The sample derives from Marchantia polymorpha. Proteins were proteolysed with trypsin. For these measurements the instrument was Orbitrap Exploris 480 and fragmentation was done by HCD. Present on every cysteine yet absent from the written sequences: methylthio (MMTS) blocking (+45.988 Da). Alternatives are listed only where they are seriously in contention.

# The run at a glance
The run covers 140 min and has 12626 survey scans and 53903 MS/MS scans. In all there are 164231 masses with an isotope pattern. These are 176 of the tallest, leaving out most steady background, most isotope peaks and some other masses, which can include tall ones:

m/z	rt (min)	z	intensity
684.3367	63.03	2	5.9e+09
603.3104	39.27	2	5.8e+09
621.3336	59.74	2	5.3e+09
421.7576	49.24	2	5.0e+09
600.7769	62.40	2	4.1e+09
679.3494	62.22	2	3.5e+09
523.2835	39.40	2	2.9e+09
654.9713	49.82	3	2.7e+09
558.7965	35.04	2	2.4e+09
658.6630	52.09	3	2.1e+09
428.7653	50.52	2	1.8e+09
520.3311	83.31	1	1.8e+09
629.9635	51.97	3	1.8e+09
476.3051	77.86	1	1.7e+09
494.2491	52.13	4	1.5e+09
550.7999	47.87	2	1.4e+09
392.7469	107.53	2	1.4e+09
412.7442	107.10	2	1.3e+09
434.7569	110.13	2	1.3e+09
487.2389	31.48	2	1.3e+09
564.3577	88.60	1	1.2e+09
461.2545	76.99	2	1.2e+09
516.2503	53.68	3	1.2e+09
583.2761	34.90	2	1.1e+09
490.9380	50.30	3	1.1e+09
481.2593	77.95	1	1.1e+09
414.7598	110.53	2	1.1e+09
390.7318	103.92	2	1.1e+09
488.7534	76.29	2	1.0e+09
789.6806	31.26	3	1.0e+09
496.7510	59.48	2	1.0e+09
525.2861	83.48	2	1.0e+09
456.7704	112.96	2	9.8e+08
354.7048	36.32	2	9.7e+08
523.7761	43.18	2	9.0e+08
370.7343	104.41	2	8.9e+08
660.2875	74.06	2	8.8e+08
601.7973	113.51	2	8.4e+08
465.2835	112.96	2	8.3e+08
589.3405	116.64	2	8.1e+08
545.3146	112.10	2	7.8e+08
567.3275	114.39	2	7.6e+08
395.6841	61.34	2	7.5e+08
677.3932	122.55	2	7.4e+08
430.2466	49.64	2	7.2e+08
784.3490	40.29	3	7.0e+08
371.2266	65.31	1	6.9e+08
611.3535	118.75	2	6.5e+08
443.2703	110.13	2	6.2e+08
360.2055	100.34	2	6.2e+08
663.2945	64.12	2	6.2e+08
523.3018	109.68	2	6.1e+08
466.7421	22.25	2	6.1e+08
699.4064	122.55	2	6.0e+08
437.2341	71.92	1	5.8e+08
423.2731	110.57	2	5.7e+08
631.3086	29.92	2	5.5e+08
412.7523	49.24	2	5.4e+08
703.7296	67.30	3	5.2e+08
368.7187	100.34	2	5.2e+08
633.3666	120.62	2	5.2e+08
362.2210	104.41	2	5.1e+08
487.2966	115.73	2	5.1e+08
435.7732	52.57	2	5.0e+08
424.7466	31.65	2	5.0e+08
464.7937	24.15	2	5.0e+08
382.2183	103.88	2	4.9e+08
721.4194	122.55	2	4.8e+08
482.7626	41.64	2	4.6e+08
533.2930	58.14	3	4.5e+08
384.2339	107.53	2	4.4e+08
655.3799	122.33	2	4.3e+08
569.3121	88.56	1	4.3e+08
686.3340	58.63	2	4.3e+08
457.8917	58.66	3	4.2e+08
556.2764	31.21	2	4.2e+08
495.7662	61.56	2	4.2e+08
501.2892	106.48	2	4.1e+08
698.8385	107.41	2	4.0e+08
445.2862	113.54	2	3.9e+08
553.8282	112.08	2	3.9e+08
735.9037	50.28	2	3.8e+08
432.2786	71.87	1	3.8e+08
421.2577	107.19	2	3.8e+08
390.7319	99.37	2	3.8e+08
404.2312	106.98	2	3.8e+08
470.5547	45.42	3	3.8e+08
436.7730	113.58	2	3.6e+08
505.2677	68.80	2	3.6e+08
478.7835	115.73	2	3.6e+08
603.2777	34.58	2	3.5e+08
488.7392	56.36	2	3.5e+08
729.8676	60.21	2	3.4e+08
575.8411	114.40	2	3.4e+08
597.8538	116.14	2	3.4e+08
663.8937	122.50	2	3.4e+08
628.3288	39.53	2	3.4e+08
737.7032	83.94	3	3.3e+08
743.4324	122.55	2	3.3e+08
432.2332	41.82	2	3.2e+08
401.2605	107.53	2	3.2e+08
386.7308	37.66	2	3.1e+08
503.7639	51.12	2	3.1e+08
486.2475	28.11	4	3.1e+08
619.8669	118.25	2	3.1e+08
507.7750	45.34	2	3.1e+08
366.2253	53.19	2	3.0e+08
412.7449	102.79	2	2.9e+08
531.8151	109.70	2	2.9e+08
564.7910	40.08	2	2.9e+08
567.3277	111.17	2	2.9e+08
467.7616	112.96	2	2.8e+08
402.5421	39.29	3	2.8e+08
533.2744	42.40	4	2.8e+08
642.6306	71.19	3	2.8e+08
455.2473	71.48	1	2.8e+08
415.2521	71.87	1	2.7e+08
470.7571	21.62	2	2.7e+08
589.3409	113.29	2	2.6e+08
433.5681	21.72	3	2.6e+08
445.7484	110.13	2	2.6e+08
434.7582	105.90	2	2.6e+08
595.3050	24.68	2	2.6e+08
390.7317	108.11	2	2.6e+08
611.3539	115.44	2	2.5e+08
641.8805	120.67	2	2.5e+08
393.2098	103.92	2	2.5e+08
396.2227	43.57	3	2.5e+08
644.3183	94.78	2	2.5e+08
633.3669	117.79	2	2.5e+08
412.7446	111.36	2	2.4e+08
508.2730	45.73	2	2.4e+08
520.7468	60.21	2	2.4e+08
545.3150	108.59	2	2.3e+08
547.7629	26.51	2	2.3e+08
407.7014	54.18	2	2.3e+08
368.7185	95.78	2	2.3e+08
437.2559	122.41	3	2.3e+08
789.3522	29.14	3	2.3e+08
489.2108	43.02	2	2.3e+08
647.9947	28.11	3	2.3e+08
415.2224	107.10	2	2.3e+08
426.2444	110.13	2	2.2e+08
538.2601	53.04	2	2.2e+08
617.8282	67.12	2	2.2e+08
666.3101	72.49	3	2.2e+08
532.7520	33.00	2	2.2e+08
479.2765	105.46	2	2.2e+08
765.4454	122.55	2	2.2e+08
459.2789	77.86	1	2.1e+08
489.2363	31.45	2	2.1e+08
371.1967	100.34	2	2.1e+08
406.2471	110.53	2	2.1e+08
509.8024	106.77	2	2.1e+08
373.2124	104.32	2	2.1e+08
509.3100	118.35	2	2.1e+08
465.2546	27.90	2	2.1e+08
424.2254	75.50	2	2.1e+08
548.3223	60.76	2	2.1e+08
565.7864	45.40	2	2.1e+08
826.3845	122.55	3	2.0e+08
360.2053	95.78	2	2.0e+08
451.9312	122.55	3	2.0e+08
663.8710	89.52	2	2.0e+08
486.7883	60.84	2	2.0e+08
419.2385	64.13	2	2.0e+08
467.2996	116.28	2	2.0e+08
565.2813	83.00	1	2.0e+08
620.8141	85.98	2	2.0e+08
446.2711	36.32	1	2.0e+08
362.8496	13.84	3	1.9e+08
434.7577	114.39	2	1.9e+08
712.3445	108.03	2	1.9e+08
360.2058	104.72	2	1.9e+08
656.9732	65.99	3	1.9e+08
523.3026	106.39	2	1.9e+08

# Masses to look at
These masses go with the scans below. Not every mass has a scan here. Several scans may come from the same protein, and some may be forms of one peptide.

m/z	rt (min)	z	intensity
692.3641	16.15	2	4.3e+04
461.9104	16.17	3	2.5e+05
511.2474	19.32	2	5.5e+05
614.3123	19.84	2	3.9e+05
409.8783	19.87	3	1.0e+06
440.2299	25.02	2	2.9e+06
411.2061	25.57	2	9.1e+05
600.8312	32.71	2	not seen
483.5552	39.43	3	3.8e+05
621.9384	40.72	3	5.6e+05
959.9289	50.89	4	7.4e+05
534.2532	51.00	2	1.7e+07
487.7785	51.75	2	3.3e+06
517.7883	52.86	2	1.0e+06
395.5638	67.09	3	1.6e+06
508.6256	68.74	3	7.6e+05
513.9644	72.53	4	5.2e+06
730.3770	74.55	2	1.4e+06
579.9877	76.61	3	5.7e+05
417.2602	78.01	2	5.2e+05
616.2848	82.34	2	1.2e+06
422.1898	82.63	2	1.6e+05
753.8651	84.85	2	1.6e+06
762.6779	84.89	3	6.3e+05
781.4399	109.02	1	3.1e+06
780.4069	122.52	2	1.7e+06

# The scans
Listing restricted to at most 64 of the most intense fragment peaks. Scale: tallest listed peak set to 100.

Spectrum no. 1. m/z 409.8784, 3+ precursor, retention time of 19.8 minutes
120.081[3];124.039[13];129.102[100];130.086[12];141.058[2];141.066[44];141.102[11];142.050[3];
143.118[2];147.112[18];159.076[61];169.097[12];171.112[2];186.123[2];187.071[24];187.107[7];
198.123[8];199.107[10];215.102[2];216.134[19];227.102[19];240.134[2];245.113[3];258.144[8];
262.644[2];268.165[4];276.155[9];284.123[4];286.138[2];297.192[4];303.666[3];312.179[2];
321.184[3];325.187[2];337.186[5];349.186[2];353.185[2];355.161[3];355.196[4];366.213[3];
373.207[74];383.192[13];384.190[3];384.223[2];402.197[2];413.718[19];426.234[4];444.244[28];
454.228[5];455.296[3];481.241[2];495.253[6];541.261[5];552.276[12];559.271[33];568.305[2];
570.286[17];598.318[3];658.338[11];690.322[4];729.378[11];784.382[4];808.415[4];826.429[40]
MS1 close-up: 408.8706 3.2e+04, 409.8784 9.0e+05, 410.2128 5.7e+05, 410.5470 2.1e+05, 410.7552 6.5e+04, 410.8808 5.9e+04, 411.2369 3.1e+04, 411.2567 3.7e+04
First choice: GESKPAVDAPEK
ID confidence: 0.99
Protein: Protein SCAR (AXG93_3943s1200, A0A176WCT8)
Peak assignments: y1 (147.112) | y2 (276.155) | y3 (373.207) | y3 2+ (187.107) | y4 (444.244) | y5 (559.271) | y6 (658.338) | y7 (729.378) | y8 (826.429) | y8 2+ (413.718) | b2 (187.071) | b4 (402.197) | b6 (570.286) | b8 (784.382) | b11 2+ (541.261) | y1-H2O (129.102) | y1-NH3 (130.086) | y2-H2O (258.144) | y3-H2O (355.196) | y4-H2O (426.234) | y8-H2O (808.415) | b4-H2O (384.190) | b5-H2O (481.241) | b6-H2O (552.276) | a2 (159.076) | int(PA-CO) (141.102) | int(AV-CO) (143.118) | int(PA) (169.097) | int(AV) (171.112) | int(SK-H2O) (198.123) | int(PE-CO) (199.107) | int(VD) (215.102) | int(SK) (216.134) | int(PE) (227.102) | int(PAV) (268.165) | int(DAP) (284.123) | int(AVD) (286.138) | int(KPA) (297.192) | int(PAVD) (383.192) | int(SKPA) (384.223) | int(PAVDA) (454.228)

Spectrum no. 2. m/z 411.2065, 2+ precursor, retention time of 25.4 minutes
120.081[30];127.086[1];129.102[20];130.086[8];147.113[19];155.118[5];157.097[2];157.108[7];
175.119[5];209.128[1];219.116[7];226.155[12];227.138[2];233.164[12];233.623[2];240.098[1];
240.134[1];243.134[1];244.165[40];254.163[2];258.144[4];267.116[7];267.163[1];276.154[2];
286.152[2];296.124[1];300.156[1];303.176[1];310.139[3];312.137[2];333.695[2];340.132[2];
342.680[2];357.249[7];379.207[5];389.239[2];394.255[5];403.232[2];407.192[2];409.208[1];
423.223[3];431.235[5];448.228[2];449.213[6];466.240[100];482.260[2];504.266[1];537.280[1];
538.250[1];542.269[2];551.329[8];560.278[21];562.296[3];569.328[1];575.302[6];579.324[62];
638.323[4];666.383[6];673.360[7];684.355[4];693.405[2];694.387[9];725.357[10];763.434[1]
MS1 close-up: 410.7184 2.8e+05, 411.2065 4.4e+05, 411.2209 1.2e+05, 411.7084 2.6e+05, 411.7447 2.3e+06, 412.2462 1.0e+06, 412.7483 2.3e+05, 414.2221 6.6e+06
First choice: M(+15.99)VADIEK
ID confidence: 0.90
Protein: Protein SCAR (AXG93_3943s1200, A0A176WCT8)
Peak assignments: y1 (147.113) | y2 (276.154) | y3 (389.239) | y4 (504.266) | y5 (575.302) | y1-H2O (129.102) | y1-NH3 (130.086) | y2-H2O (258.144) | b5-CH4SO (482.260) | a2 (219.116) | parent-CH4SO 2+ (379.207)
Likely interfering peptide: RPPDLPK (2+, m/z 411.74): y2 (244.165) | b2 (254.163) | y3 (357.249) | b4 (466.240) | y5 (569.328) | b5 (579.324) | y6 (666.383)

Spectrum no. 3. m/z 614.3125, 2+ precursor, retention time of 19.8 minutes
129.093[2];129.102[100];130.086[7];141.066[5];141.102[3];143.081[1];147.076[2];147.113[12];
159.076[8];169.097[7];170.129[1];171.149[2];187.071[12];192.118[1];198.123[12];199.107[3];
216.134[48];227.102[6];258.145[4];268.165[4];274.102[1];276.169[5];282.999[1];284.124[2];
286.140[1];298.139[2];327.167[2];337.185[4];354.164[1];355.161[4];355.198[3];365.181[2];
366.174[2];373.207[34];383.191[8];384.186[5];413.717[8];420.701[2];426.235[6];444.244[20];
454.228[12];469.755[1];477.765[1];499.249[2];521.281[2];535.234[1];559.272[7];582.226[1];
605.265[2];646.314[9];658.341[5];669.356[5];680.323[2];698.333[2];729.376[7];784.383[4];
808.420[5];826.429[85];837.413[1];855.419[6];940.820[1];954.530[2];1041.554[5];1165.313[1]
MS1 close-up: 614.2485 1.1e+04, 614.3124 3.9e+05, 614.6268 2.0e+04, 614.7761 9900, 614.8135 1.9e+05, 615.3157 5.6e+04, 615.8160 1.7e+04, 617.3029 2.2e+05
Same neutral mass as scan 1, in a different charge state and at about the same time. Recurring here: scan 1's y1, y3, y4, y5, y6, y7, y8 and y8 2+.
First choice: GESKPAVDAPEK
ID confidence: 0.99
Protein: Protein SCAR (AXG93_3943s1200, A0A176WCT8)
Peak assignments: y1 (147.113) | y3 (373.207) | y4 (444.244) | y5 (559.272) | y6 (658.341) | y7 (729.376) | y8 (826.429) | y8 2+ (413.717) | y9 (954.530) | y9 2+ (477.765) | y10 (1041.554) | y10 2+ (521.281) | b2 (187.071) | b3 (274.102) | b5 (499.249) | b7 (669.356) | b8 (784.383) | b9 (855.419) | y1-H2O (129.102) | y1-NH3 (130.086) | y2-H2O (258.145) | y3-H2O (355.198) | y4-H2O (426.235) | y8-H2O (808.420) | b4-H2O (384.186) | b9-H2O (837.413) | a2 (159.076) | int(PA-CO) (141.102) | int(PA) (169.097) | int(SK-H2O) (198.123) | int(PE-CO) (199.107) | int(SK) (216.134) | int(PE) (227.102) | int(PAV) (268.165) | int(DAP) (284.124) | int(AVD) (286.140) | int(APE) (298.139) | int(PAVD) (383.191) | int(PAVDA) (454.228)

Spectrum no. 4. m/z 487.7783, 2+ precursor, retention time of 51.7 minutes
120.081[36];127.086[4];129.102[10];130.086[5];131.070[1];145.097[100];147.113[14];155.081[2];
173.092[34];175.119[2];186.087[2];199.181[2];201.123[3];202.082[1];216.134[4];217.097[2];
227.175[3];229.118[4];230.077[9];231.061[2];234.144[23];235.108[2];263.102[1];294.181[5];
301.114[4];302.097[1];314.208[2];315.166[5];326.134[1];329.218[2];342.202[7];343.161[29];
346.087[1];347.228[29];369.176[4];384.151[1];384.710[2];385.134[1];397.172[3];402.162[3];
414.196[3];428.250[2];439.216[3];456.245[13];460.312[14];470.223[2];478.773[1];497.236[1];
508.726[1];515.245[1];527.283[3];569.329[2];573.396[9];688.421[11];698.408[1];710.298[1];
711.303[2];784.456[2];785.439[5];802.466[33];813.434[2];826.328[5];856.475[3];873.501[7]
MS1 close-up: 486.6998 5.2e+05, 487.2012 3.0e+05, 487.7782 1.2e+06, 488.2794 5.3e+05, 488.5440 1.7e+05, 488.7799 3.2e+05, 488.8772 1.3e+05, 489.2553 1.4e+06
First choice: TANDLILSK
ID confidence: 0.99
Protein: Protein SCAR (AXG93_3943s1200, A0A176WCT8)
Peak assignments: y1 (147.113) | y2 (234.144) | y3 (347.228) | y4 (460.312) | y5 (573.396) | y6 (688.421) | y7 (802.466) | y8 (873.501) | b2 (173.092) | b4 (402.162) | b5 (515.245) | y1-H2O (129.102) | y1-NH3 (130.086) | y2-H2O (216.134) | y3-H2O (329.218) | y7-H2O (784.456) | y7-NH3 (785.439) | y8-NH3 (856.475) | y8-H2O 2+ (428.250) | b2-H2O (155.081) | b4-H2O (384.151) | b4-NH3 (385.134) | b5-H2O (497.236) | a2 (145.097) | parent-H2O 2+ (478.773) | int(AN) (186.087) | int(LI-CO) (199.181) | int(LS) (201.123) | int(ND-CO) (202.082) | int(LI) (227.175) | int(DL) (229.118) | int(ND) (230.077) | int(AND) (301.114) | int(ILS) (314.208) | int(DLI) (342.202) | int(NDL) (343.161) | int(ANDL) (414.196) | int(NDLI) (456.245)

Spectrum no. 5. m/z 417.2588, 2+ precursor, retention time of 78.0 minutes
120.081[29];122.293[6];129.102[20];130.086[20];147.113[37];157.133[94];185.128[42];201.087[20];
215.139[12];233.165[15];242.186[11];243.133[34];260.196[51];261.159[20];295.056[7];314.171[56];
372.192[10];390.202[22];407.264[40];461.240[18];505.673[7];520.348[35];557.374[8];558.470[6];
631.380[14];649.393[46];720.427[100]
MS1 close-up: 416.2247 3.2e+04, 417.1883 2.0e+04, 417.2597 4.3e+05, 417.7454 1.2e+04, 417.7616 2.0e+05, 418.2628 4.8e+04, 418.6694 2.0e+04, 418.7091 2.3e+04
First choice: LAELFLK
ID confidence: 0.99
Protein: Importin N-terminal domain-containing protein (AXG93_3678s1050, A0A176W7M5)
Peak assignments: y1 (147.113) | y2 (260.196) | y3 (407.264) | y4 (520.348) | y5 (649.393) | y6 (720.427) | b2 (185.128) | b3 (314.171) | y1-H2O (129.102) | y1-NH3 (130.086) | y2-H2O (242.186) | y5-H2O (631.380) | a2 (157.133) | int(AE) (201.087) | int(EL-CO) (215.139) | int(LF-CO) (233.165) | int(EL) (243.133) | int(LF) (261.159) | int(ELF-H2O) (372.192) | int(ELF) (390.202) | int(AELF) (461.240) | immonium F (120.081)

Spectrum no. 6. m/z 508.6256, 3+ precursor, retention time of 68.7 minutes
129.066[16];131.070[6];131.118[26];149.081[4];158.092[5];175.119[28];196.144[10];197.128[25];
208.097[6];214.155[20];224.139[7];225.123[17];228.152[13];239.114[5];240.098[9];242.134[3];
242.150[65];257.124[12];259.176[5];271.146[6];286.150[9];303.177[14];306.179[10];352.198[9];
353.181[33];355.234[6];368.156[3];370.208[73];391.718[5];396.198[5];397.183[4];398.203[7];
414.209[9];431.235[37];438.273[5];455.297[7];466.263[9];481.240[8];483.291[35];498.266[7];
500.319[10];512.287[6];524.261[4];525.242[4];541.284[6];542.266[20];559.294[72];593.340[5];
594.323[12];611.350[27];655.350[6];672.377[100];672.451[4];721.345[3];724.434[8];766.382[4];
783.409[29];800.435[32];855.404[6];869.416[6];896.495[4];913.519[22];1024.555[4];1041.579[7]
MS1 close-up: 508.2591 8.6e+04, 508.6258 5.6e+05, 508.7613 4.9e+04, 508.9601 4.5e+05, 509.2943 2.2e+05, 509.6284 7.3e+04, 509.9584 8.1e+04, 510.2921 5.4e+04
First choice: LQQIQLQLQQQR
ID confidence: 0.99
Protein: Protein SCAR (AXG93_3943s1200, A0A176WCT8)
Peak assignments: y1 (175.119) | y2 (303.177) | y3 (431.235) | y4 (559.294) | y5 (672.377) | y6 (800.435) | y7 (913.519) | y8 (1041.579) | b2 (242.150) | b3 (370.208) | b4 (483.291) | b5 (611.350) | b6 (724.434) | y1-NH3 (158.092) | y2-NH3 (286.150) | y3-NH3 (414.209) | y4-H2O (541.284) | y4-NH3 (542.266) | y5-NH3 (655.350) | y6-NH3 (783.409) | y7-NH3 (896.495) | y8-NH3 (1024.555) | b2-H2O (224.139) | b2-NH3 (225.123) | b3-H2O (352.198) | b3-NH3 (353.181) | b4-NH3 (466.263) | b5-H2O (593.340) | b5-NH3 (594.323) | a2 (214.155) | a4 (455.297) | int(QQ) (257.124) | int(IQL) (355.234) | int(QQIQ) (498.266)

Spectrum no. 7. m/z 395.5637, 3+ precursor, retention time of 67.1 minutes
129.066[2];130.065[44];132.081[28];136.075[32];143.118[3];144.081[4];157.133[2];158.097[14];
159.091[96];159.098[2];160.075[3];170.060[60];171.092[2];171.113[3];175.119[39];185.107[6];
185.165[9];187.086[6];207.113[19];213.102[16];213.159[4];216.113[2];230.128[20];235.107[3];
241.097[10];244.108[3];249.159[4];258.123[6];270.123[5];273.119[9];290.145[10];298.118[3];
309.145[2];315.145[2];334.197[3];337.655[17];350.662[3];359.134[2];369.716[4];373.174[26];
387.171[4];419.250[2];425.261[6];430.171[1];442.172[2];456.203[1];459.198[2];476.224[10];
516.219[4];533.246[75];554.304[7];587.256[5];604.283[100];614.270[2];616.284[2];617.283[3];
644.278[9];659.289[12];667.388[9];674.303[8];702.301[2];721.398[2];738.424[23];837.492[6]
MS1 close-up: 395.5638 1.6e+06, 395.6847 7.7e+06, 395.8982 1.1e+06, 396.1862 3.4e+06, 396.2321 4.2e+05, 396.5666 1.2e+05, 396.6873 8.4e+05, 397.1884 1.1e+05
First choice: AYIVALEHIR
ID confidence: 0.99
Protein: AAA+ ATPase domain-containing protein (AXG93_2090s1200, A0A176W9Q2)
Peak assignments: y1 (175.119) | y3 (425.261) | y4 (554.304) | y5 (667.388) | y5 2+ (334.197) | y6 (738.424) | y6 2+ (369.716) | y7 (837.492) | y7 2+ (419.250) | b2 (235.107) | y6-NH3 (721.398) | a2 (207.113) | immonium Y (136.075)

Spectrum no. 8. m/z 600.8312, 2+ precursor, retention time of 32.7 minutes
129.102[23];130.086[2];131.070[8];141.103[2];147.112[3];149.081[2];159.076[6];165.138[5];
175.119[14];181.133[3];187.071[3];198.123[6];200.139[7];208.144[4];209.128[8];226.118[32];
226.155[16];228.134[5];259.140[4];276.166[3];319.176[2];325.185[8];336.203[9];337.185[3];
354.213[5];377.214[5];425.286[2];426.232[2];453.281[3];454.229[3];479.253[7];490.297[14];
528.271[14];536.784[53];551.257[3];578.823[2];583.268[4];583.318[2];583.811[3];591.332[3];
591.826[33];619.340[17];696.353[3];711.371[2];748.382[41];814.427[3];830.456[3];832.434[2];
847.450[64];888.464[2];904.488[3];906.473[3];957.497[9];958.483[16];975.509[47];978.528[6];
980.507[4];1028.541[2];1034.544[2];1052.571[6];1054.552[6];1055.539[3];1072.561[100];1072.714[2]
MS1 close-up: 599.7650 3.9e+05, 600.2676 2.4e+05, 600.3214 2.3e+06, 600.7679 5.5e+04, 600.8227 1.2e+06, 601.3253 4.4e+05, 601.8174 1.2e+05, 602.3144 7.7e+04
First choice: KPQVEELTTR
ID confidence: 0.99
Protein: Protein SCAR (AXG93_3943s1200, A0A176WCT8)
Peak assignments: y1 (175.119) | y2 (276.166) | y3 (377.214) | y4 (490.297) | y5 (619.340) | y6 (748.382) | y7 (847.450) | y8 (975.509) | y9 (1072.561) | y9 2+ (536.784) | b2 (226.155) | b3 (354.213) | b4 (453.281) | b6 (711.371) | y2-NH3 (259.140) | y8-H2O (957.497) | y8-NH3 (958.483) | y8-H2O 2+ (479.253) | y9-H2O (1054.552) | y9-NH3 (1055.539) | y9-NH3 2+ (528.271) | b2-H2O (208.144) | b2-NH3 (209.128) | b3-H2O (336.203) | b3-NH3 (337.185) | a4 (425.286) | parent-H2O 2+ (591.826) | int(PQ-CO) (198.123) | int(QV-CO) (200.139) | int(PQ) (226.118) | int(QV) (228.134) | int(PQV) (325.185) | int(PQVE) (454.229) | int(PQVEE) (583.268) | int(PQVEEL) (696.353)

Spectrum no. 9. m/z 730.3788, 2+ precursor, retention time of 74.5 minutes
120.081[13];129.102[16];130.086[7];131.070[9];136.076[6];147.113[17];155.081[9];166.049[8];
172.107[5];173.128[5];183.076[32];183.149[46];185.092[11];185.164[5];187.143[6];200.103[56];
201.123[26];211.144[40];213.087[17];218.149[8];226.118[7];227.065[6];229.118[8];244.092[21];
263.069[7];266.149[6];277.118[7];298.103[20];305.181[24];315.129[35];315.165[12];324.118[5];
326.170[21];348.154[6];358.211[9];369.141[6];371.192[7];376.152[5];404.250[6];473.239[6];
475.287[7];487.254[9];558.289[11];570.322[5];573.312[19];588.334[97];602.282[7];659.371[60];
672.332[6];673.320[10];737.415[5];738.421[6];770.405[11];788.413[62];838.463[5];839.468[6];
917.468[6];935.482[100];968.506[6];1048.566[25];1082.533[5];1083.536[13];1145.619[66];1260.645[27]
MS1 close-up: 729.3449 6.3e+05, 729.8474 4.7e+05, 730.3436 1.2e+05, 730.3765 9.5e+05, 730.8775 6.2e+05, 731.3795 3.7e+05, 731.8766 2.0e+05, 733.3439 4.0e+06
First choice: AQDPLFEAPSVSAK
ID confidence: 0.90
Protein: Protein SCAR (AXG93_3943s1200, A0A176WCT8)
Peak assignments: y1 (147.113) | y2 (218.149) | y3 (305.181) | y4 (404.250) | y6 (588.334) | y7 (659.371) | y8 (788.413) | y9 (935.482) | y10 (1048.566) | y11 (1145.619) | y11 2+ (573.312) | y12 (1260.645) | b2 (200.103) | b3 (315.129) | b6 (672.332) | y1-H2O (129.102) | y1-NH3 (130.086) | y2-NH3 (201.123) | y6-H2O (570.322) | y8-H2O (770.405) | y9-H2O (917.468) | b2-NH3 (183.076) | b3-NH3 (298.103) | a2 (172.107) | int(PL-CO) (183.149) | int(PS) (185.092) | int(PL) (211.144) | int(DP) (213.087) | int(QD) (244.092) | int(FE) (277.118) | int(DPL) (326.170) | int(FEA) (348.154) | int(PLF) (358.211) | int(PSVS) (371.192) | int(DPLF) (473.239) | int(PLFE) (487.254) | int(PLFEA) (558.289) | immonium F (120.081)
Likely interfering peptide: DLM(+15.99)DETYVNTLK (2+, m/z 729.34): b2 (229.118) | b3 (376.152) | y4 (475.287) | y6 (737.415) | y7 (838.463) | y9 (1082.533)

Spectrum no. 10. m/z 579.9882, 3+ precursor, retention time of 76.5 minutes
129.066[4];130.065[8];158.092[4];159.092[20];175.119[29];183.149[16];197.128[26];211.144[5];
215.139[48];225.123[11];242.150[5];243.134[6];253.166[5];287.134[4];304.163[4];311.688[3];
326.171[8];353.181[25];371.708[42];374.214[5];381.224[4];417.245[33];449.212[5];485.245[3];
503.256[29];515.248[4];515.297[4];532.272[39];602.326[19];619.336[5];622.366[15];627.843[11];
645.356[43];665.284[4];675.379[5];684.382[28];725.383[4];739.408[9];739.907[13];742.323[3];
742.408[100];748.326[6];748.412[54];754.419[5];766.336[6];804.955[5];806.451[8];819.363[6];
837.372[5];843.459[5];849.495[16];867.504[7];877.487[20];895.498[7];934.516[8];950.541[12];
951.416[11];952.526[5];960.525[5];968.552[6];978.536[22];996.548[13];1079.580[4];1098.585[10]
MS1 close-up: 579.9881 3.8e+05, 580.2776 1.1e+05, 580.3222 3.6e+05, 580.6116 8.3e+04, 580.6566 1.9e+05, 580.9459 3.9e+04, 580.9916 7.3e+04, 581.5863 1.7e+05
First choice: ELQLRPSATPLDLER
ID confidence: 0.99
Protein: Protein SCAR (AXG93_3943s1200, A0A176WCT8)
Peak assignments: y1 (175.119) | y2 (304.163) | y3 (417.245) | y4 (532.272) | y5 (645.356) | y6 (742.408) | y6 2+ (371.708) | y7 (843.459) | y10 (1098.585) | y11 2+ (627.843) | y12 2+ (684.382) | y13 2+ (748.412) | y14 2+ (804.955) | b2 (243.134) | b8 (895.498) | b9 (996.548) | y1-NH3 (158.092) | y2-NH3 (287.134) | y4-NH3 (515.248) | y6-NH3 (725.383) | y12-H2O 2+ (675.379) | y13-H2O 2+ (739.408) | y13-NH3 2+ (739.907) | b2-H2O (225.123) | b3-H2O (353.181) | b5-H2O (622.366) | b5-H2O 2+ (311.688) | b7-H2O (806.451) | b8-H2O (877.487) | b9-H2O (978.536) | a2 (215.139) | a8 (867.504) | a9 (968.552) | int(PL-CO) (183.149) | int(PL) (211.144) | int(LQ) (242.150) | int(PLD) (326.171)

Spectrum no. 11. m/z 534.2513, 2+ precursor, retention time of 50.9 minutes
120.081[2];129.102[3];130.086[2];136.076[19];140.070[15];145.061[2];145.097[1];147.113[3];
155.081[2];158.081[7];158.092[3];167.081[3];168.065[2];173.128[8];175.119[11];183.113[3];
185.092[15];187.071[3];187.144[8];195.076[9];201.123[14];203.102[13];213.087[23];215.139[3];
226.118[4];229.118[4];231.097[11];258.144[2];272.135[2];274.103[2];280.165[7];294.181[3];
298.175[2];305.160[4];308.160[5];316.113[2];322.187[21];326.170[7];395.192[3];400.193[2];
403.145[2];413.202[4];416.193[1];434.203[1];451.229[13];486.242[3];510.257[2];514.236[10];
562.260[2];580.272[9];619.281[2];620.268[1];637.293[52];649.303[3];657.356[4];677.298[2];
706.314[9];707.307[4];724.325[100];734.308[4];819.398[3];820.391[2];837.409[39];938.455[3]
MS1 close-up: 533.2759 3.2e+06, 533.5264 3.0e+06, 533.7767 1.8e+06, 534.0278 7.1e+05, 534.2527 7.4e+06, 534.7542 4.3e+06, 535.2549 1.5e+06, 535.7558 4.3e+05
First choice: ETLSGEEFR
ID confidence: 0.99
Protein: AAA+ ATPase domain-containing protein (AXG93_2090s1200, A0A176W9Q2)
Peak assignments: y1 (175.119) | y2 (322.187) | y3 (451.229) | y4 (580.272) | y5 (637.293) | y6 (724.325) | y7 (837.409) | y8 (938.455) | b2 (231.097) | y1-NH3 (158.092) | y2-NH3 (305.160) | y3-NH3 (434.203) | y4-H2O (562.260) | y5-H2O (619.281) | y5-NH3 (620.268) | y6-H2O (706.314) | y7-H2O (819.398) | b2-H2O (213.087) | b3-H2O (326.170) | b4-H2O (413.202) | a2 (203.102) | int(SG) (145.061) | int(LS-CO) (173.128) | int(LS-H2O) (183.113) | int(GE) (187.071) | int(TL-CO) (187.144) | int(LS) (201.123) | int(TL) (215.139) | int(LSG) (258.144) | int(SGE) (274.103) | int(GEE) (316.113) | int(SGEE) (403.145) | immonium F (120.081)
Likely interfering peptide: RDQNYPGAIAIHHPNVAEK (4+, m/z 533.28): y1 (147.113) | b2 (272.135) | b3 (400.193) | b4 (514.236) | y6 (657.356) | b5 (677.298)

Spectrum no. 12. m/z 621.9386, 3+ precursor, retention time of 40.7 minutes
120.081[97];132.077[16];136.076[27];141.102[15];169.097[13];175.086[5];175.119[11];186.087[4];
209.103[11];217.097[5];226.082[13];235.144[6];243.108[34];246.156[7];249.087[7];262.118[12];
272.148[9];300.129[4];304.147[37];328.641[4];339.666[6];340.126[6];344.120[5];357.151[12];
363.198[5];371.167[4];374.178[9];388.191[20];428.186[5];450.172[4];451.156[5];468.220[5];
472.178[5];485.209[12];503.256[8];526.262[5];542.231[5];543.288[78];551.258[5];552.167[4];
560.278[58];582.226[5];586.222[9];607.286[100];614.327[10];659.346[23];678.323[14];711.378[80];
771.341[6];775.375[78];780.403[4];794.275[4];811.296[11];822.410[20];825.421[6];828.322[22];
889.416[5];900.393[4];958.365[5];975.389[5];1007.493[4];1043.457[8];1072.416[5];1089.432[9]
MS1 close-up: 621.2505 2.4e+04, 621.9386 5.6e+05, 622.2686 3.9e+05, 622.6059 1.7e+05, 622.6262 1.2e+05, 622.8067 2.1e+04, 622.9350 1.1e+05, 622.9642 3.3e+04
First choice: NQNQGGGGDFNPAPM(+15.99)STR
ID confidence: 0.99
Protein: Protein SCAR (AXG93_3943s1200, A0A176WCT8)
Peak assignments: y1 (175.119) | y3 (363.198) | y5 (607.286) | y5 2+ (304.147) | y6 (678.323) | y6 2+ (339.666) | y7 (775.375) | y7 2+ (388.191) | y8 (889.416) | b2 (243.108) | b3 (357.151) | b4 (485.209) | b5 (542.231) | b9 (828.322) | b10 (975.389) | b11 (1089.432) | y5-CH4SO (543.288) | y5-CH4SO 2+ (272.148) | y6-CH4SO (614.327) | y7-CH4SO (711.378) | y8-CH4SO (825.421) | b2-NH3 (226.082) | b3-NH3 (340.126) | b6-NH3 (582.226) | b9-NH3 (811.296) | b10-NH3 (958.365) | b11-NH3 (1072.416) | int(PA-CO) (141.102) | int(PA) (169.097) | int(QG) (186.087) | int(FN) (262.118) | int(NQG) (300.129) | int(QNQ) (371.167) | int(QNQG) (428.186) | immonium F (120.081)

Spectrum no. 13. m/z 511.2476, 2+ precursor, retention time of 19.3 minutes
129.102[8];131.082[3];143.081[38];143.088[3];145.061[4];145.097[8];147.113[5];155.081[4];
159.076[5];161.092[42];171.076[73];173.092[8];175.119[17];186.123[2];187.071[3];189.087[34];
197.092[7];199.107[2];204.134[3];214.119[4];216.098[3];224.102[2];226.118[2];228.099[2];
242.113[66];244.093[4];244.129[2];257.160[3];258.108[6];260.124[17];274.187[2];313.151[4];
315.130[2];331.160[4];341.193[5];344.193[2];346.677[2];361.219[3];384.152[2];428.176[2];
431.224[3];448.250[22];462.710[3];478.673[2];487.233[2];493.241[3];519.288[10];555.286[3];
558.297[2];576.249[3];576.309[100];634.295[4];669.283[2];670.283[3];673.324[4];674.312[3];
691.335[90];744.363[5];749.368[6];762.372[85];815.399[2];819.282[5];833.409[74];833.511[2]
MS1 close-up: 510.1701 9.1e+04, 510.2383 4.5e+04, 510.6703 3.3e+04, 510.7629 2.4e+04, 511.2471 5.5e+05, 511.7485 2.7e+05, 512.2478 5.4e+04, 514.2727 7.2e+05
First choice: STAADGASSVR
ID confidence: 0.99
Protein: Protein SCAR (AXG93_3943s1200, A0A176WCT8)
Peak assignments: y1 (175.119) | y2 (274.187) | y3 (361.219) | y4 (448.250) | y5 (519.288) | y6 (576.309) | y7 (691.335) | y8 (762.372) | y9 (833.409) | b2 (189.087) | b3 (260.124) | b4 (331.160) | y2-NH3 (257.160) | y3-NH3 (344.193) | y4-NH3 (431.224) | y6-H2O (558.297) | y7-H2O (673.324) | y7-NH3 (674.312) | y8-H2O (744.363) | y9-H2O (815.399) | b2-H2O (171.076) | b3-H2O (242.113) | b4-H2O (313.151) | b5-H2O (428.176) | a2 (161.092) | int(AS-CO) (131.082) | int(AA) (143.081) | int(TA-CO) (145.097) | int(TA-H2O) (155.081) | int(AS) (159.076) | int(TA) (173.092) | int(AD) (187.071) | int(GAS) (216.098) | int(TAA-H2O) (226.118) | int(ADG) (244.093) | int(TAA) (244.129) | int(AAD) (258.108) | int(AADG) (315.130)

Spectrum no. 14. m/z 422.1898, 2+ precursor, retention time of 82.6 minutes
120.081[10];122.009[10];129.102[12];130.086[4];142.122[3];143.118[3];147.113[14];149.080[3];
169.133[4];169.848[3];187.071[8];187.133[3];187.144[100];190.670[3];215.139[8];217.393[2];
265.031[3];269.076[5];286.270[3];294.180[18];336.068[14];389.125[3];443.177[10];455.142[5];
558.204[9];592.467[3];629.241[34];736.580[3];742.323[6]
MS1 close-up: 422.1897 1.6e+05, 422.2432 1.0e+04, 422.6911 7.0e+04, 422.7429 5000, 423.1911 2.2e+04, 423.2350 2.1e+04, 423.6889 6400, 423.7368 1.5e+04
First choice: TLADCFK
ID confidence: 0.99
Protein: Importin N-terminal domain-containing protein (AXG93_3678s1050, A0A176W7M5)
Peak assignments: y1 (147.113) | y2 (294.180) | y3 (443.177) | y4 (558.204) | y5 (629.241) | y6 (742.323) | b2 (215.139) | y1-H2O (129.102) | y1-NH3 (130.086) | a2 (187.144) | int(AD) (187.071) | int(DC) (265.031) | int(ADC) (336.068) | immonium F (120.081)

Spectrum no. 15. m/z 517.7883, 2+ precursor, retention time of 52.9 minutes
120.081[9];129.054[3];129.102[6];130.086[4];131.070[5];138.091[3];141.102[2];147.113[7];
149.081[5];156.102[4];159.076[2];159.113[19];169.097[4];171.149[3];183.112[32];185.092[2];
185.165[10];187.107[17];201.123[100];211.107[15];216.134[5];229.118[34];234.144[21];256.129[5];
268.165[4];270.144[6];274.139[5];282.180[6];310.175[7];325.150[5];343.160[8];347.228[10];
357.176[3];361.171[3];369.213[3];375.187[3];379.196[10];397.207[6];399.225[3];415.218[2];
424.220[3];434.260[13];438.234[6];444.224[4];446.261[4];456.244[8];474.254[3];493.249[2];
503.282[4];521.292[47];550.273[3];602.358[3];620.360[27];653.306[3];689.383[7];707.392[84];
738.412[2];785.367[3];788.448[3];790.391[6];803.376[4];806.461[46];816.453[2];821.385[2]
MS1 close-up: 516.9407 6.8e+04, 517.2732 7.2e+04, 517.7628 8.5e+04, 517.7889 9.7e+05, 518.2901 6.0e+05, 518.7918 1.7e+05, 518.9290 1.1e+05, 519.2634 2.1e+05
First choice: EVVSVSSLSK
ID confidence: 0.99
Protein: Protein SCAR (AXG93_3943s1200, A0A176WCT8)
Peak assignments: y1 (147.113) | y2 (234.144) | y3 (347.228) | y4 (434.260) | y5 (521.292) | y6 (620.360) | y7 (707.392) | y8 (806.461) | b2 (229.118) | b4 (415.218) | y1-H2O (129.102) | y1-NH3 (130.086) | y2-H2O (216.134) | y5-H2O (503.282) | y7-H2O (689.383) | y8-H2O (788.448) | b2-H2O (211.107) | b3-H2O (310.175) | b4-H2O (397.207) | a2 (201.123) | int(VS-CO) (159.113) | int(VS-H2O) (169.097) | int(VS) (187.107) | int(SVS-H2O) (256.129) | int(SVS) (274.139) | int(SVSS) (361.171) | int(SSLS) (375.187)

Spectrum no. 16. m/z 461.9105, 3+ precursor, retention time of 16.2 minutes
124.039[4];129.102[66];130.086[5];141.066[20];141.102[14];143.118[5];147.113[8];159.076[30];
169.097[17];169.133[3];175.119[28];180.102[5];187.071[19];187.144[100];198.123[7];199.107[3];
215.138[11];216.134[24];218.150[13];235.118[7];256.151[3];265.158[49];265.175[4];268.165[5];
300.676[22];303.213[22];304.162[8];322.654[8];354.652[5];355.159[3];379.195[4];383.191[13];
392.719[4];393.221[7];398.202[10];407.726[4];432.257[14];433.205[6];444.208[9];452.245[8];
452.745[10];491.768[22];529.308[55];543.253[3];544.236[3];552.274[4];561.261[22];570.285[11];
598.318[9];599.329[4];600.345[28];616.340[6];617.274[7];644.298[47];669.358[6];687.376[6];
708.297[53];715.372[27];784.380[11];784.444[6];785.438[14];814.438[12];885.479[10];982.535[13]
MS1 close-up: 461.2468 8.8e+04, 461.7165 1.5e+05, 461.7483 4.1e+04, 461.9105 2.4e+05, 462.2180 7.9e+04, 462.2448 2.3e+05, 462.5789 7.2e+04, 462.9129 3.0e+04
Relative to scan 1, this peptide measures about 156.10 Da heavier. Recurring here: that scan's b2, b6 and b8. Moved by the same mass, divided by the ion's charge: that scan's y1 to 303.213 (y2 here), y2 to 432.257 (y3 here), y3 to 529.308 (y4 here), y3 2+ to 265.158 (y4 2+ here), y4 to 600.345 (y5 here).
First choice: GESKPAVDAPEKR
ID confidence: 0.99
Protein: Protein SCAR (AXG93_3943s1200, A0A176WCT8)
Peak assignments: y1 (175.119) | y2 (303.213) | y3 (432.257) | y4 (529.308) | y4 2+ (265.158) | y5 (600.345) | y5 2+ (300.676) | y6 (715.372) | y7 (814.438) | y7 2+ (407.726) | y8 (885.479) | y9 (982.535) | y9 2+ (491.768) | y11 2+ (599.329) | b2 (187.071) | b6 (570.285) | b7 (669.358) | b8 (784.380) | y4-H2O 2+ (256.151) | b6-H2O (552.274) | a2 (159.076) | int(PA-CO) (141.102) | int(PA) (169.097) | int(SK-H2O) (198.123) | int(SK) (216.134) | int(PAV) (268.165) | int(PAVD) (383.191)

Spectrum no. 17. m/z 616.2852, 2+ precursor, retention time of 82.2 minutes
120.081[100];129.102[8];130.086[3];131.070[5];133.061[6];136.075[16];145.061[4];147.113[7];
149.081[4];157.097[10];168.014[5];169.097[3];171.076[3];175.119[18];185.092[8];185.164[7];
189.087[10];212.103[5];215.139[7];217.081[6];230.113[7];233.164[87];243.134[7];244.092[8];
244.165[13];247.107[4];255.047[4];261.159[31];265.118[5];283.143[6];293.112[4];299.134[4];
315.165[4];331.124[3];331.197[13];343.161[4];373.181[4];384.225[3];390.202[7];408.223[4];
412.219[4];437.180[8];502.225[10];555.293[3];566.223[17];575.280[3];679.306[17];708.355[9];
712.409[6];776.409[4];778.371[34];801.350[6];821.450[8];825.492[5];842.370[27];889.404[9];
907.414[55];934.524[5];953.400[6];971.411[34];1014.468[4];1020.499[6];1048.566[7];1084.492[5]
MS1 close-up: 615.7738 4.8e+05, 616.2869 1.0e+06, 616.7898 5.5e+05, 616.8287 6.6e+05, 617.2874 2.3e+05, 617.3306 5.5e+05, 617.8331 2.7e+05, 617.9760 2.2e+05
First choice: FLEYLEM(+15.99)DR
ID confidence: 0.99
Protein: AAA+ ATPase domain-containing protein (AXG93_2090s1200, A0A176W9Q2)
Peak assignments: y1 (175.119) | y3 (437.180) | y4 (566.223) | y5 (679.306) | y6 (842.370) | y7 (971.411) | y8 (1084.492) | b2 (261.159) | b3 (390.202) | y3-CH4SO (373.181) | y4-CH4SO (502.225) | y6-CH4SO (778.371) | y7-CH4SO (907.414) | y7-H2O (953.400) | y8-CH4SO (1020.499) | a2 (233.164) | int(LE-CO) (215.139) | int(LE) (243.134) | int(EY-CO) (265.118) | int(EY) (293.112) | immonium F (120.081) | immonium Y (136.075)

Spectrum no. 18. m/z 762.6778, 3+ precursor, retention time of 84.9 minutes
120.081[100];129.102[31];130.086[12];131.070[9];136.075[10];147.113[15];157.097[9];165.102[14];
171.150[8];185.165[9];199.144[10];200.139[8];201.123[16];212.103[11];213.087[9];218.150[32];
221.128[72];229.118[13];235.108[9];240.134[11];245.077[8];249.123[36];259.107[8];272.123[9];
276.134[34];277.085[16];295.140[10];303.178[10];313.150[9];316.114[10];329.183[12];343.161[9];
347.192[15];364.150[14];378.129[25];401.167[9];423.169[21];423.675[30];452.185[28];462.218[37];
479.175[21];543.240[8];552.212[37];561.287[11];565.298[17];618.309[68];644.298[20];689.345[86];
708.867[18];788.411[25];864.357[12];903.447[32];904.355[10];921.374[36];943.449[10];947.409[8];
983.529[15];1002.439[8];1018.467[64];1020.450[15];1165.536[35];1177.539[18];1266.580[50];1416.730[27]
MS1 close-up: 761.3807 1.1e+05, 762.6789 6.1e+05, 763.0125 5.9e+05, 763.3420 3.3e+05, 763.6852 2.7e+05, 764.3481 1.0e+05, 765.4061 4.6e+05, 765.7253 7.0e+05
First choice: FQM(+15.99)EPNTGVTFDDVAGVDEAK
ID confidence: 0.99
Protein: AAA+ ATPase domain-containing protein (AXG93_2090s1200, A0A176W9Q2)
Peak assignments: y1 (147.113) | y2 (218.150) | y3 (347.192) | y4 (462.218) | y5 (561.287) | y6 (618.309) | y7 (689.345) | y8 (788.411) | y9 (903.447) | y10 (1018.467) | y11 (1165.536) | y12 (1266.580) | b2 (276.134) | b3 (423.169) | b4 (552.212) | b7 (864.357) | b8 (921.374) | b9 (1020.450) | y1-H2O (129.102) | y1-NH3 (130.086) | y2-H2O (200.139) | y2-NH3 (201.123) | y3-H2O (329.183) | b2-NH3 (259.107) | b8-NH3 (904.355) | b9-H2O (1002.439) | int(GV) (157.097) | int(PN) (212.103) | int(TF-CO) (221.128) | int(DE) (245.077) | int(TF) (249.123) | int(GVD) (272.123) | int(M(+15.99)E) (277.085) | int(PNT-H2O) (295.140) | int(PNT) (313.150) | int(DEA) (316.114) | int(DVAG) (343.161) | int(TFD) (364.150) | int(FDD) (378.129) | int(DDVA) (401.167) | int(TFDD) (479.175) | immonium F (120.081)

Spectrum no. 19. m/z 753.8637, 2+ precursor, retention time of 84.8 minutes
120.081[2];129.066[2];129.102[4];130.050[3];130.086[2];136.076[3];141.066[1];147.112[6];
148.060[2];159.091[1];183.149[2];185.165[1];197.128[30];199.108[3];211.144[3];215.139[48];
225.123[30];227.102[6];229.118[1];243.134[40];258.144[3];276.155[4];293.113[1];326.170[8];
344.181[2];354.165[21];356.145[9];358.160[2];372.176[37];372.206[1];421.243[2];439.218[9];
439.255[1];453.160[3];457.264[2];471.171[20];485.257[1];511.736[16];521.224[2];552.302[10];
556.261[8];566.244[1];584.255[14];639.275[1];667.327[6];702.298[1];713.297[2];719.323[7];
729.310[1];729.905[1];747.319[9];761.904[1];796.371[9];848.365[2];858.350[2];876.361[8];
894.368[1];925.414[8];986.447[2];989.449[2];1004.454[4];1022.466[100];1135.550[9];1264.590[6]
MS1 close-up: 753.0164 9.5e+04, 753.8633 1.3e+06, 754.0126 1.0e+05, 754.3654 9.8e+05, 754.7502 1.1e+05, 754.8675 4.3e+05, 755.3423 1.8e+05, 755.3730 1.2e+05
First choice: ELEIPEEDLYEK
ID confidence: 0.99
Protein: Protein SCAR (AXG93_3943s1200, A0A176WCT8)
Peak assignments: y1 (147.112) | y2 (276.155) | y3 (439.218) | y4 (552.302) | y5 (667.327) | y6 (796.371) | y7 (925.414) | y8 (1022.466) | y8 2+ (511.736) | y9 (1135.550) | y10 (1264.590) | b2 (243.134) | b3 (372.176) | b4 (485.257) | y1-H2O (129.102) | y1-NH3 (130.086) | y2-H2O (258.144) | y8-H2O (1004.454) | b2-H2O (225.123) | b3-H2O (354.165) | a2 (215.139) | a3 (344.181) | a4 (457.264) | int(IP-CO) (183.149) | int(PE-CO) (199.108) | int(IP) (211.144) | int(PE) (227.102) | int(DL) (229.118) | int(YE) (293.113) | int(PEE) (356.145) | int(EDL) (358.160) | int(PEED) (471.171) | int(EDLY) (521.224) | int(PEEDL) (584.255) | int(PEEDLY) (747.319) | immonium Y (136.076)

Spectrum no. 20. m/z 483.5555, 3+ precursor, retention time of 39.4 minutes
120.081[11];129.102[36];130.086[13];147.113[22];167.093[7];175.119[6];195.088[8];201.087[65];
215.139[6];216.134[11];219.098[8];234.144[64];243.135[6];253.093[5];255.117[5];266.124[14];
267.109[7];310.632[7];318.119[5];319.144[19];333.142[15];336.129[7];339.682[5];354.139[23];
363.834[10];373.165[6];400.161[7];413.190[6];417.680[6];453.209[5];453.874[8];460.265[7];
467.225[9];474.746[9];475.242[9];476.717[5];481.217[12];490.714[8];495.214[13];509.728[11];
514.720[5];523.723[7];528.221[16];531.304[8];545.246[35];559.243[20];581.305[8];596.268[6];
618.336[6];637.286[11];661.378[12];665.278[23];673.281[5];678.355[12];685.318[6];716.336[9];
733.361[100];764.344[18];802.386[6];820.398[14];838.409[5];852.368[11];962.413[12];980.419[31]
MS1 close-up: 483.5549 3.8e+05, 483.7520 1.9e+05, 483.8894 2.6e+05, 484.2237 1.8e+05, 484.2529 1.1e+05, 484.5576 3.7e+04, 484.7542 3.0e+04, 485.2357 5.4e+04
First choice: AGHFDHVSEHIEA
ID confidence: 0.99
Protein: Maf-like protein (AXG93_1275s1080, A0A176VM59)
Peak assignments: y2 (219.098) | y6 (685.318) | b3 (266.124) | b4 (413.190) | b5 (528.221) | b6 (665.278) | b6 2+ (333.142) | b7 (764.344) | b9 (980.419) | b9 2+ (490.714) | b10 2+ (559.243) | y2-H2O (201.087) | y9-H2O 2+ (509.728) | b9-H2O (962.413) | a6 (637.286) | int(SEH-H2O) (336.129) | int(SEH) (354.139) | int(HFD) (400.161) | int(HVSE) (453.209) | int(SEHI) (467.225) | immonium F (120.081)

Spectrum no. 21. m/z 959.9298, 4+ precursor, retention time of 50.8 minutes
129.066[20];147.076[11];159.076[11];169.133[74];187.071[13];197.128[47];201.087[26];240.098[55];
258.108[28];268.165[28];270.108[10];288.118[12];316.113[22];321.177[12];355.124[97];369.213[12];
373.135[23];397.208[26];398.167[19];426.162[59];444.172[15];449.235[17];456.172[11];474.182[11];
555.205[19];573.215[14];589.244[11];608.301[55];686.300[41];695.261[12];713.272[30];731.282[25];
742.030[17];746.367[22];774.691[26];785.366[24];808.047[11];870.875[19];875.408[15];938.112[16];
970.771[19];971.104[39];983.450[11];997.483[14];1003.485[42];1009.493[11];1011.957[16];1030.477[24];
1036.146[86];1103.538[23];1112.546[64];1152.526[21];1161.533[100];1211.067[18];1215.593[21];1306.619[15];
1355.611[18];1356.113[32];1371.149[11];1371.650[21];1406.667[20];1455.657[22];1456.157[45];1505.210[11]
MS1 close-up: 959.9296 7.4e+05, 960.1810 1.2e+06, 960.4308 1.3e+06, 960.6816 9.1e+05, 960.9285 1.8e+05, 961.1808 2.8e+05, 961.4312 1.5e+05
First choice: EQDAEGTPVAESSDVPTTGPKPSSSS(+79.97)PSREPAEGASSK
ID confidence: 0.70
Next best: EQDAEGTPVAESSDVPTTGPKPSSS(+79.97)SPSREPAEGASSK (confidence 0.15); EQDAEGTPVAESSDVPTTGPKPS(+79.97)SSSPSREPAEGASSK (confidence 0.05); EQDAEGTPVAESSDVPTTGPKPSS(+79.97)SSPSREPAEGASSK (confidence 0.05)
Protein: Protein SCAR (AXG93_3943s1200, A0A176WCT8)
Peak assignments, taking the likeliest candidate: y3 (321.177) | y5 (449.235) | y8 (746.367) | y9 (875.408) | y12 (1215.593) | y12 2+ (608.301) | y17 2+ (870.875) | y19 2+ (983.450) | y20 2+ (1011.957) | y23 2+ (1161.533) | y23 3+ (774.691) | y24 2+ (1211.067) | y27 2+ (1355.611) | y29 2+ (1455.657) | y29 3+ (970.771) | y31 3+ (1036.146) | b2 (258.108) | b3 (373.135) | b4 (444.172) | b5 (573.215) | b7 (731.282) | y14-H3PO4 (1371.650) | y23-H3PO4 2+ (1112.546) | y23-H2O 2+ (1152.526) | y27-H3PO4 2+ (1306.619) | y28-H3PO4 2+ (1371.149) | y29-H3PO4 2+ (1406.667) | b2-H2O (240.098) | b3-H2O (355.124) | b4-H2O (426.162) | b5-H2O (555.205) | b7-H2O (713.272) | int(GA) (129.066) | int(GT) (159.076) | int(PV-CO) (169.133) | int(DA) (187.071) | int(PV) (197.128) | int(AE) (201.087) | int(PVA) (268.165) | int(EGT-H2O) (270.108) | int(EGT) (288.118) | int(DAE) (316.113) | int(TPVA) (369.213) | int(PVAE) (397.208) | y29 3+ M+1 (971.104) | y27 2+ M+1 (1356.113) | y29 2+ M+1 (1456.157)

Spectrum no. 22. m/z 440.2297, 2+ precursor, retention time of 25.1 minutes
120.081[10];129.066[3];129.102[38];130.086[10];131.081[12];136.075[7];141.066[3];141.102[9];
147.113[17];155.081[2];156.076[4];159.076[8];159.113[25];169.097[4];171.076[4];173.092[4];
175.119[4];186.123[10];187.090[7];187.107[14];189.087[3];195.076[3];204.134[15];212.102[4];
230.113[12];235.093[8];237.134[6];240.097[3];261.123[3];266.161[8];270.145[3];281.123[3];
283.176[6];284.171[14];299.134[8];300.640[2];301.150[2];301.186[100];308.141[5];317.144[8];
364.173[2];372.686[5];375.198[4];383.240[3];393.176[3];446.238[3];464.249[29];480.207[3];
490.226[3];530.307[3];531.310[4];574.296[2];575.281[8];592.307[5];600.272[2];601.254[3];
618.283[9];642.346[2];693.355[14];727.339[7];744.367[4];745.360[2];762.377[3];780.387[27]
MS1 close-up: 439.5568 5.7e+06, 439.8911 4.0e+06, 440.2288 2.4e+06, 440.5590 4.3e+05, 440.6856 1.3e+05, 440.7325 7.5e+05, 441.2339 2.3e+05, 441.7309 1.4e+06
First choice: VSTQYPGK
ID confidence: 0.99
Protein: Importin N-terminal domain-containing protein (AXG93_3678s1050, A0A176W7M5)
Peak assignments: y1 (147.113) | y2 (204.134) | y3 (301.186) | y4 (464.249) | y5 (592.307) | y6 (693.355) | y7 (780.387) | b2 (187.107) | y1-H2O (129.102) | y1-NH3 (130.086) | y2-H2O (186.123) | y3-H2O (283.176) | y4-H2O (446.238) | y5-NH3 (575.281) | y7-H2O (762.377) | b2-H2O (169.097) | b3-H2O (270.145) | a2 (159.113) | int(PG) (155.081) | int(ST-H2O) (171.076) | int(ST) (189.087) | int(TQ-H2O) (212.102) | int(TQ) (230.113) | int(YP) (261.123) | int(STQ-H2O) (299.134) | int(STQ) (317.144) | int(TQY) (393.176) | int(STQY) (480.207) | int(TQYP) (490.226) | immonium Y (136.075)

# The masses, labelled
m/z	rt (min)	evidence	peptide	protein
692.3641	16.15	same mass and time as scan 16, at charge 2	GESKPAVDAPEKR	Protein SCAR (A0A176WCT8)
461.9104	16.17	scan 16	GESKPAVDAPEKR	Protein SCAR (A0A176WCT8)
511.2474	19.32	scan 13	STAADGASSVR	Protein SCAR (A0A176WCT8)
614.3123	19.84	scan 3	GESKPAVDAPEK	Protein SCAR (A0A176WCT8)
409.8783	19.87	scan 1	GESKPAVDAPEK	Protein SCAR (A0A176WCT8)
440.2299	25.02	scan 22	VSTQYPGK	Importin N-terminal domain-containing protein (A0A176W7M5)
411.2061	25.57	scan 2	M(+15.99)VADIEK	Protein SCAR (A0A176WCT8)
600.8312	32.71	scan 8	KPQVEELTTR	Protein SCAR (A0A176WCT8)
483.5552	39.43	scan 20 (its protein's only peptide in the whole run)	AGHFDHVSEHIEA	Maf-like protein (A0A176VM59) (rests on one peptide)
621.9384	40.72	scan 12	NQNQGGGGDFNPAPM(+15.99)STR	Protein SCAR (A0A176WCT8)
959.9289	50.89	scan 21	EQDAEGTPVAESSDVPTTGPKPSSSS(+79.97)PSREPAEGASSK (site uncertain)	Protein SCAR (A0A176WCT8)
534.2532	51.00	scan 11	ETLSGEEFR	AAA+ ATPase domain-containing protein (A0A176W9Q2)
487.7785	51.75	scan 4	TANDLILSK	Protein SCAR (A0A176WCT8)
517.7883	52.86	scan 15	EVVSVSSLSK	Protein SCAR (A0A176WCT8)
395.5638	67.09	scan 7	AYIVALEHIR	AAA+ ATPase domain-containing protein (A0A176W9Q2)
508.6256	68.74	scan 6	LQQIQLQLQQQR	Protein SCAR (A0A176WCT8)
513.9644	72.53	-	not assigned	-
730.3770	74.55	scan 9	AQDPLFEAPSVSAK	Protein SCAR (A0A176WCT8)
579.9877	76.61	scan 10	ELQLRPSATPLDLER	Protein SCAR (A0A176WCT8)
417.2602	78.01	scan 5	LAELFLK	Importin N-terminal domain-containing protein (A0A176W7M5)
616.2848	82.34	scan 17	FLEYLEM(+15.99)DR	AAA+ ATPase domain-containing protein (A0A176W9Q2)
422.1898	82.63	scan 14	TLADCFK	Importin N-terminal domain-containing protein (A0A176W7M5)
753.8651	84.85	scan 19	ELEIPEEDLYEK	Protein SCAR (A0A176WCT8)
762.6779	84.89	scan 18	FQM(+15.99)EPNTGVTFDDVAGVDEAK	AAA+ ATPase domain-containing protein (A0A176W9Q2)
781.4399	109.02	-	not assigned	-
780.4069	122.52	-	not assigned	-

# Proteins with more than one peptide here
- Scans 1, 2, 3, 4, 6, 8, 9, 10, 12, 13, 15, 16, 19 and 21: 13 peptides of Protein SCAR (AXG93_3943s1200, A0A176WCT8). These scans cover residues 542-548, 581-592, 731-740, 930-944, 1017-1030, 1044-1104, 1107-1118, 1245-1255, 1312-1320 and 1384-1401 of its 1610 residues.
- Scans 5, 14 and 22: 3 peptides of Importin N-terminal domain-containing protein (AXG93_3678s1050, A0A176W7M5). These scans cover residues 10-16, 28-34 and 927-934 of its 1020 residues.
- Scans 7, 11, 17 and 18: 4 peptides of AAA+ ATPase domain-containing protein (AXG93_2090s1200, A0A176W9Q2). These scans cover residues 108-116, 227-247, 641-650 and 667-675 of its 698 residues.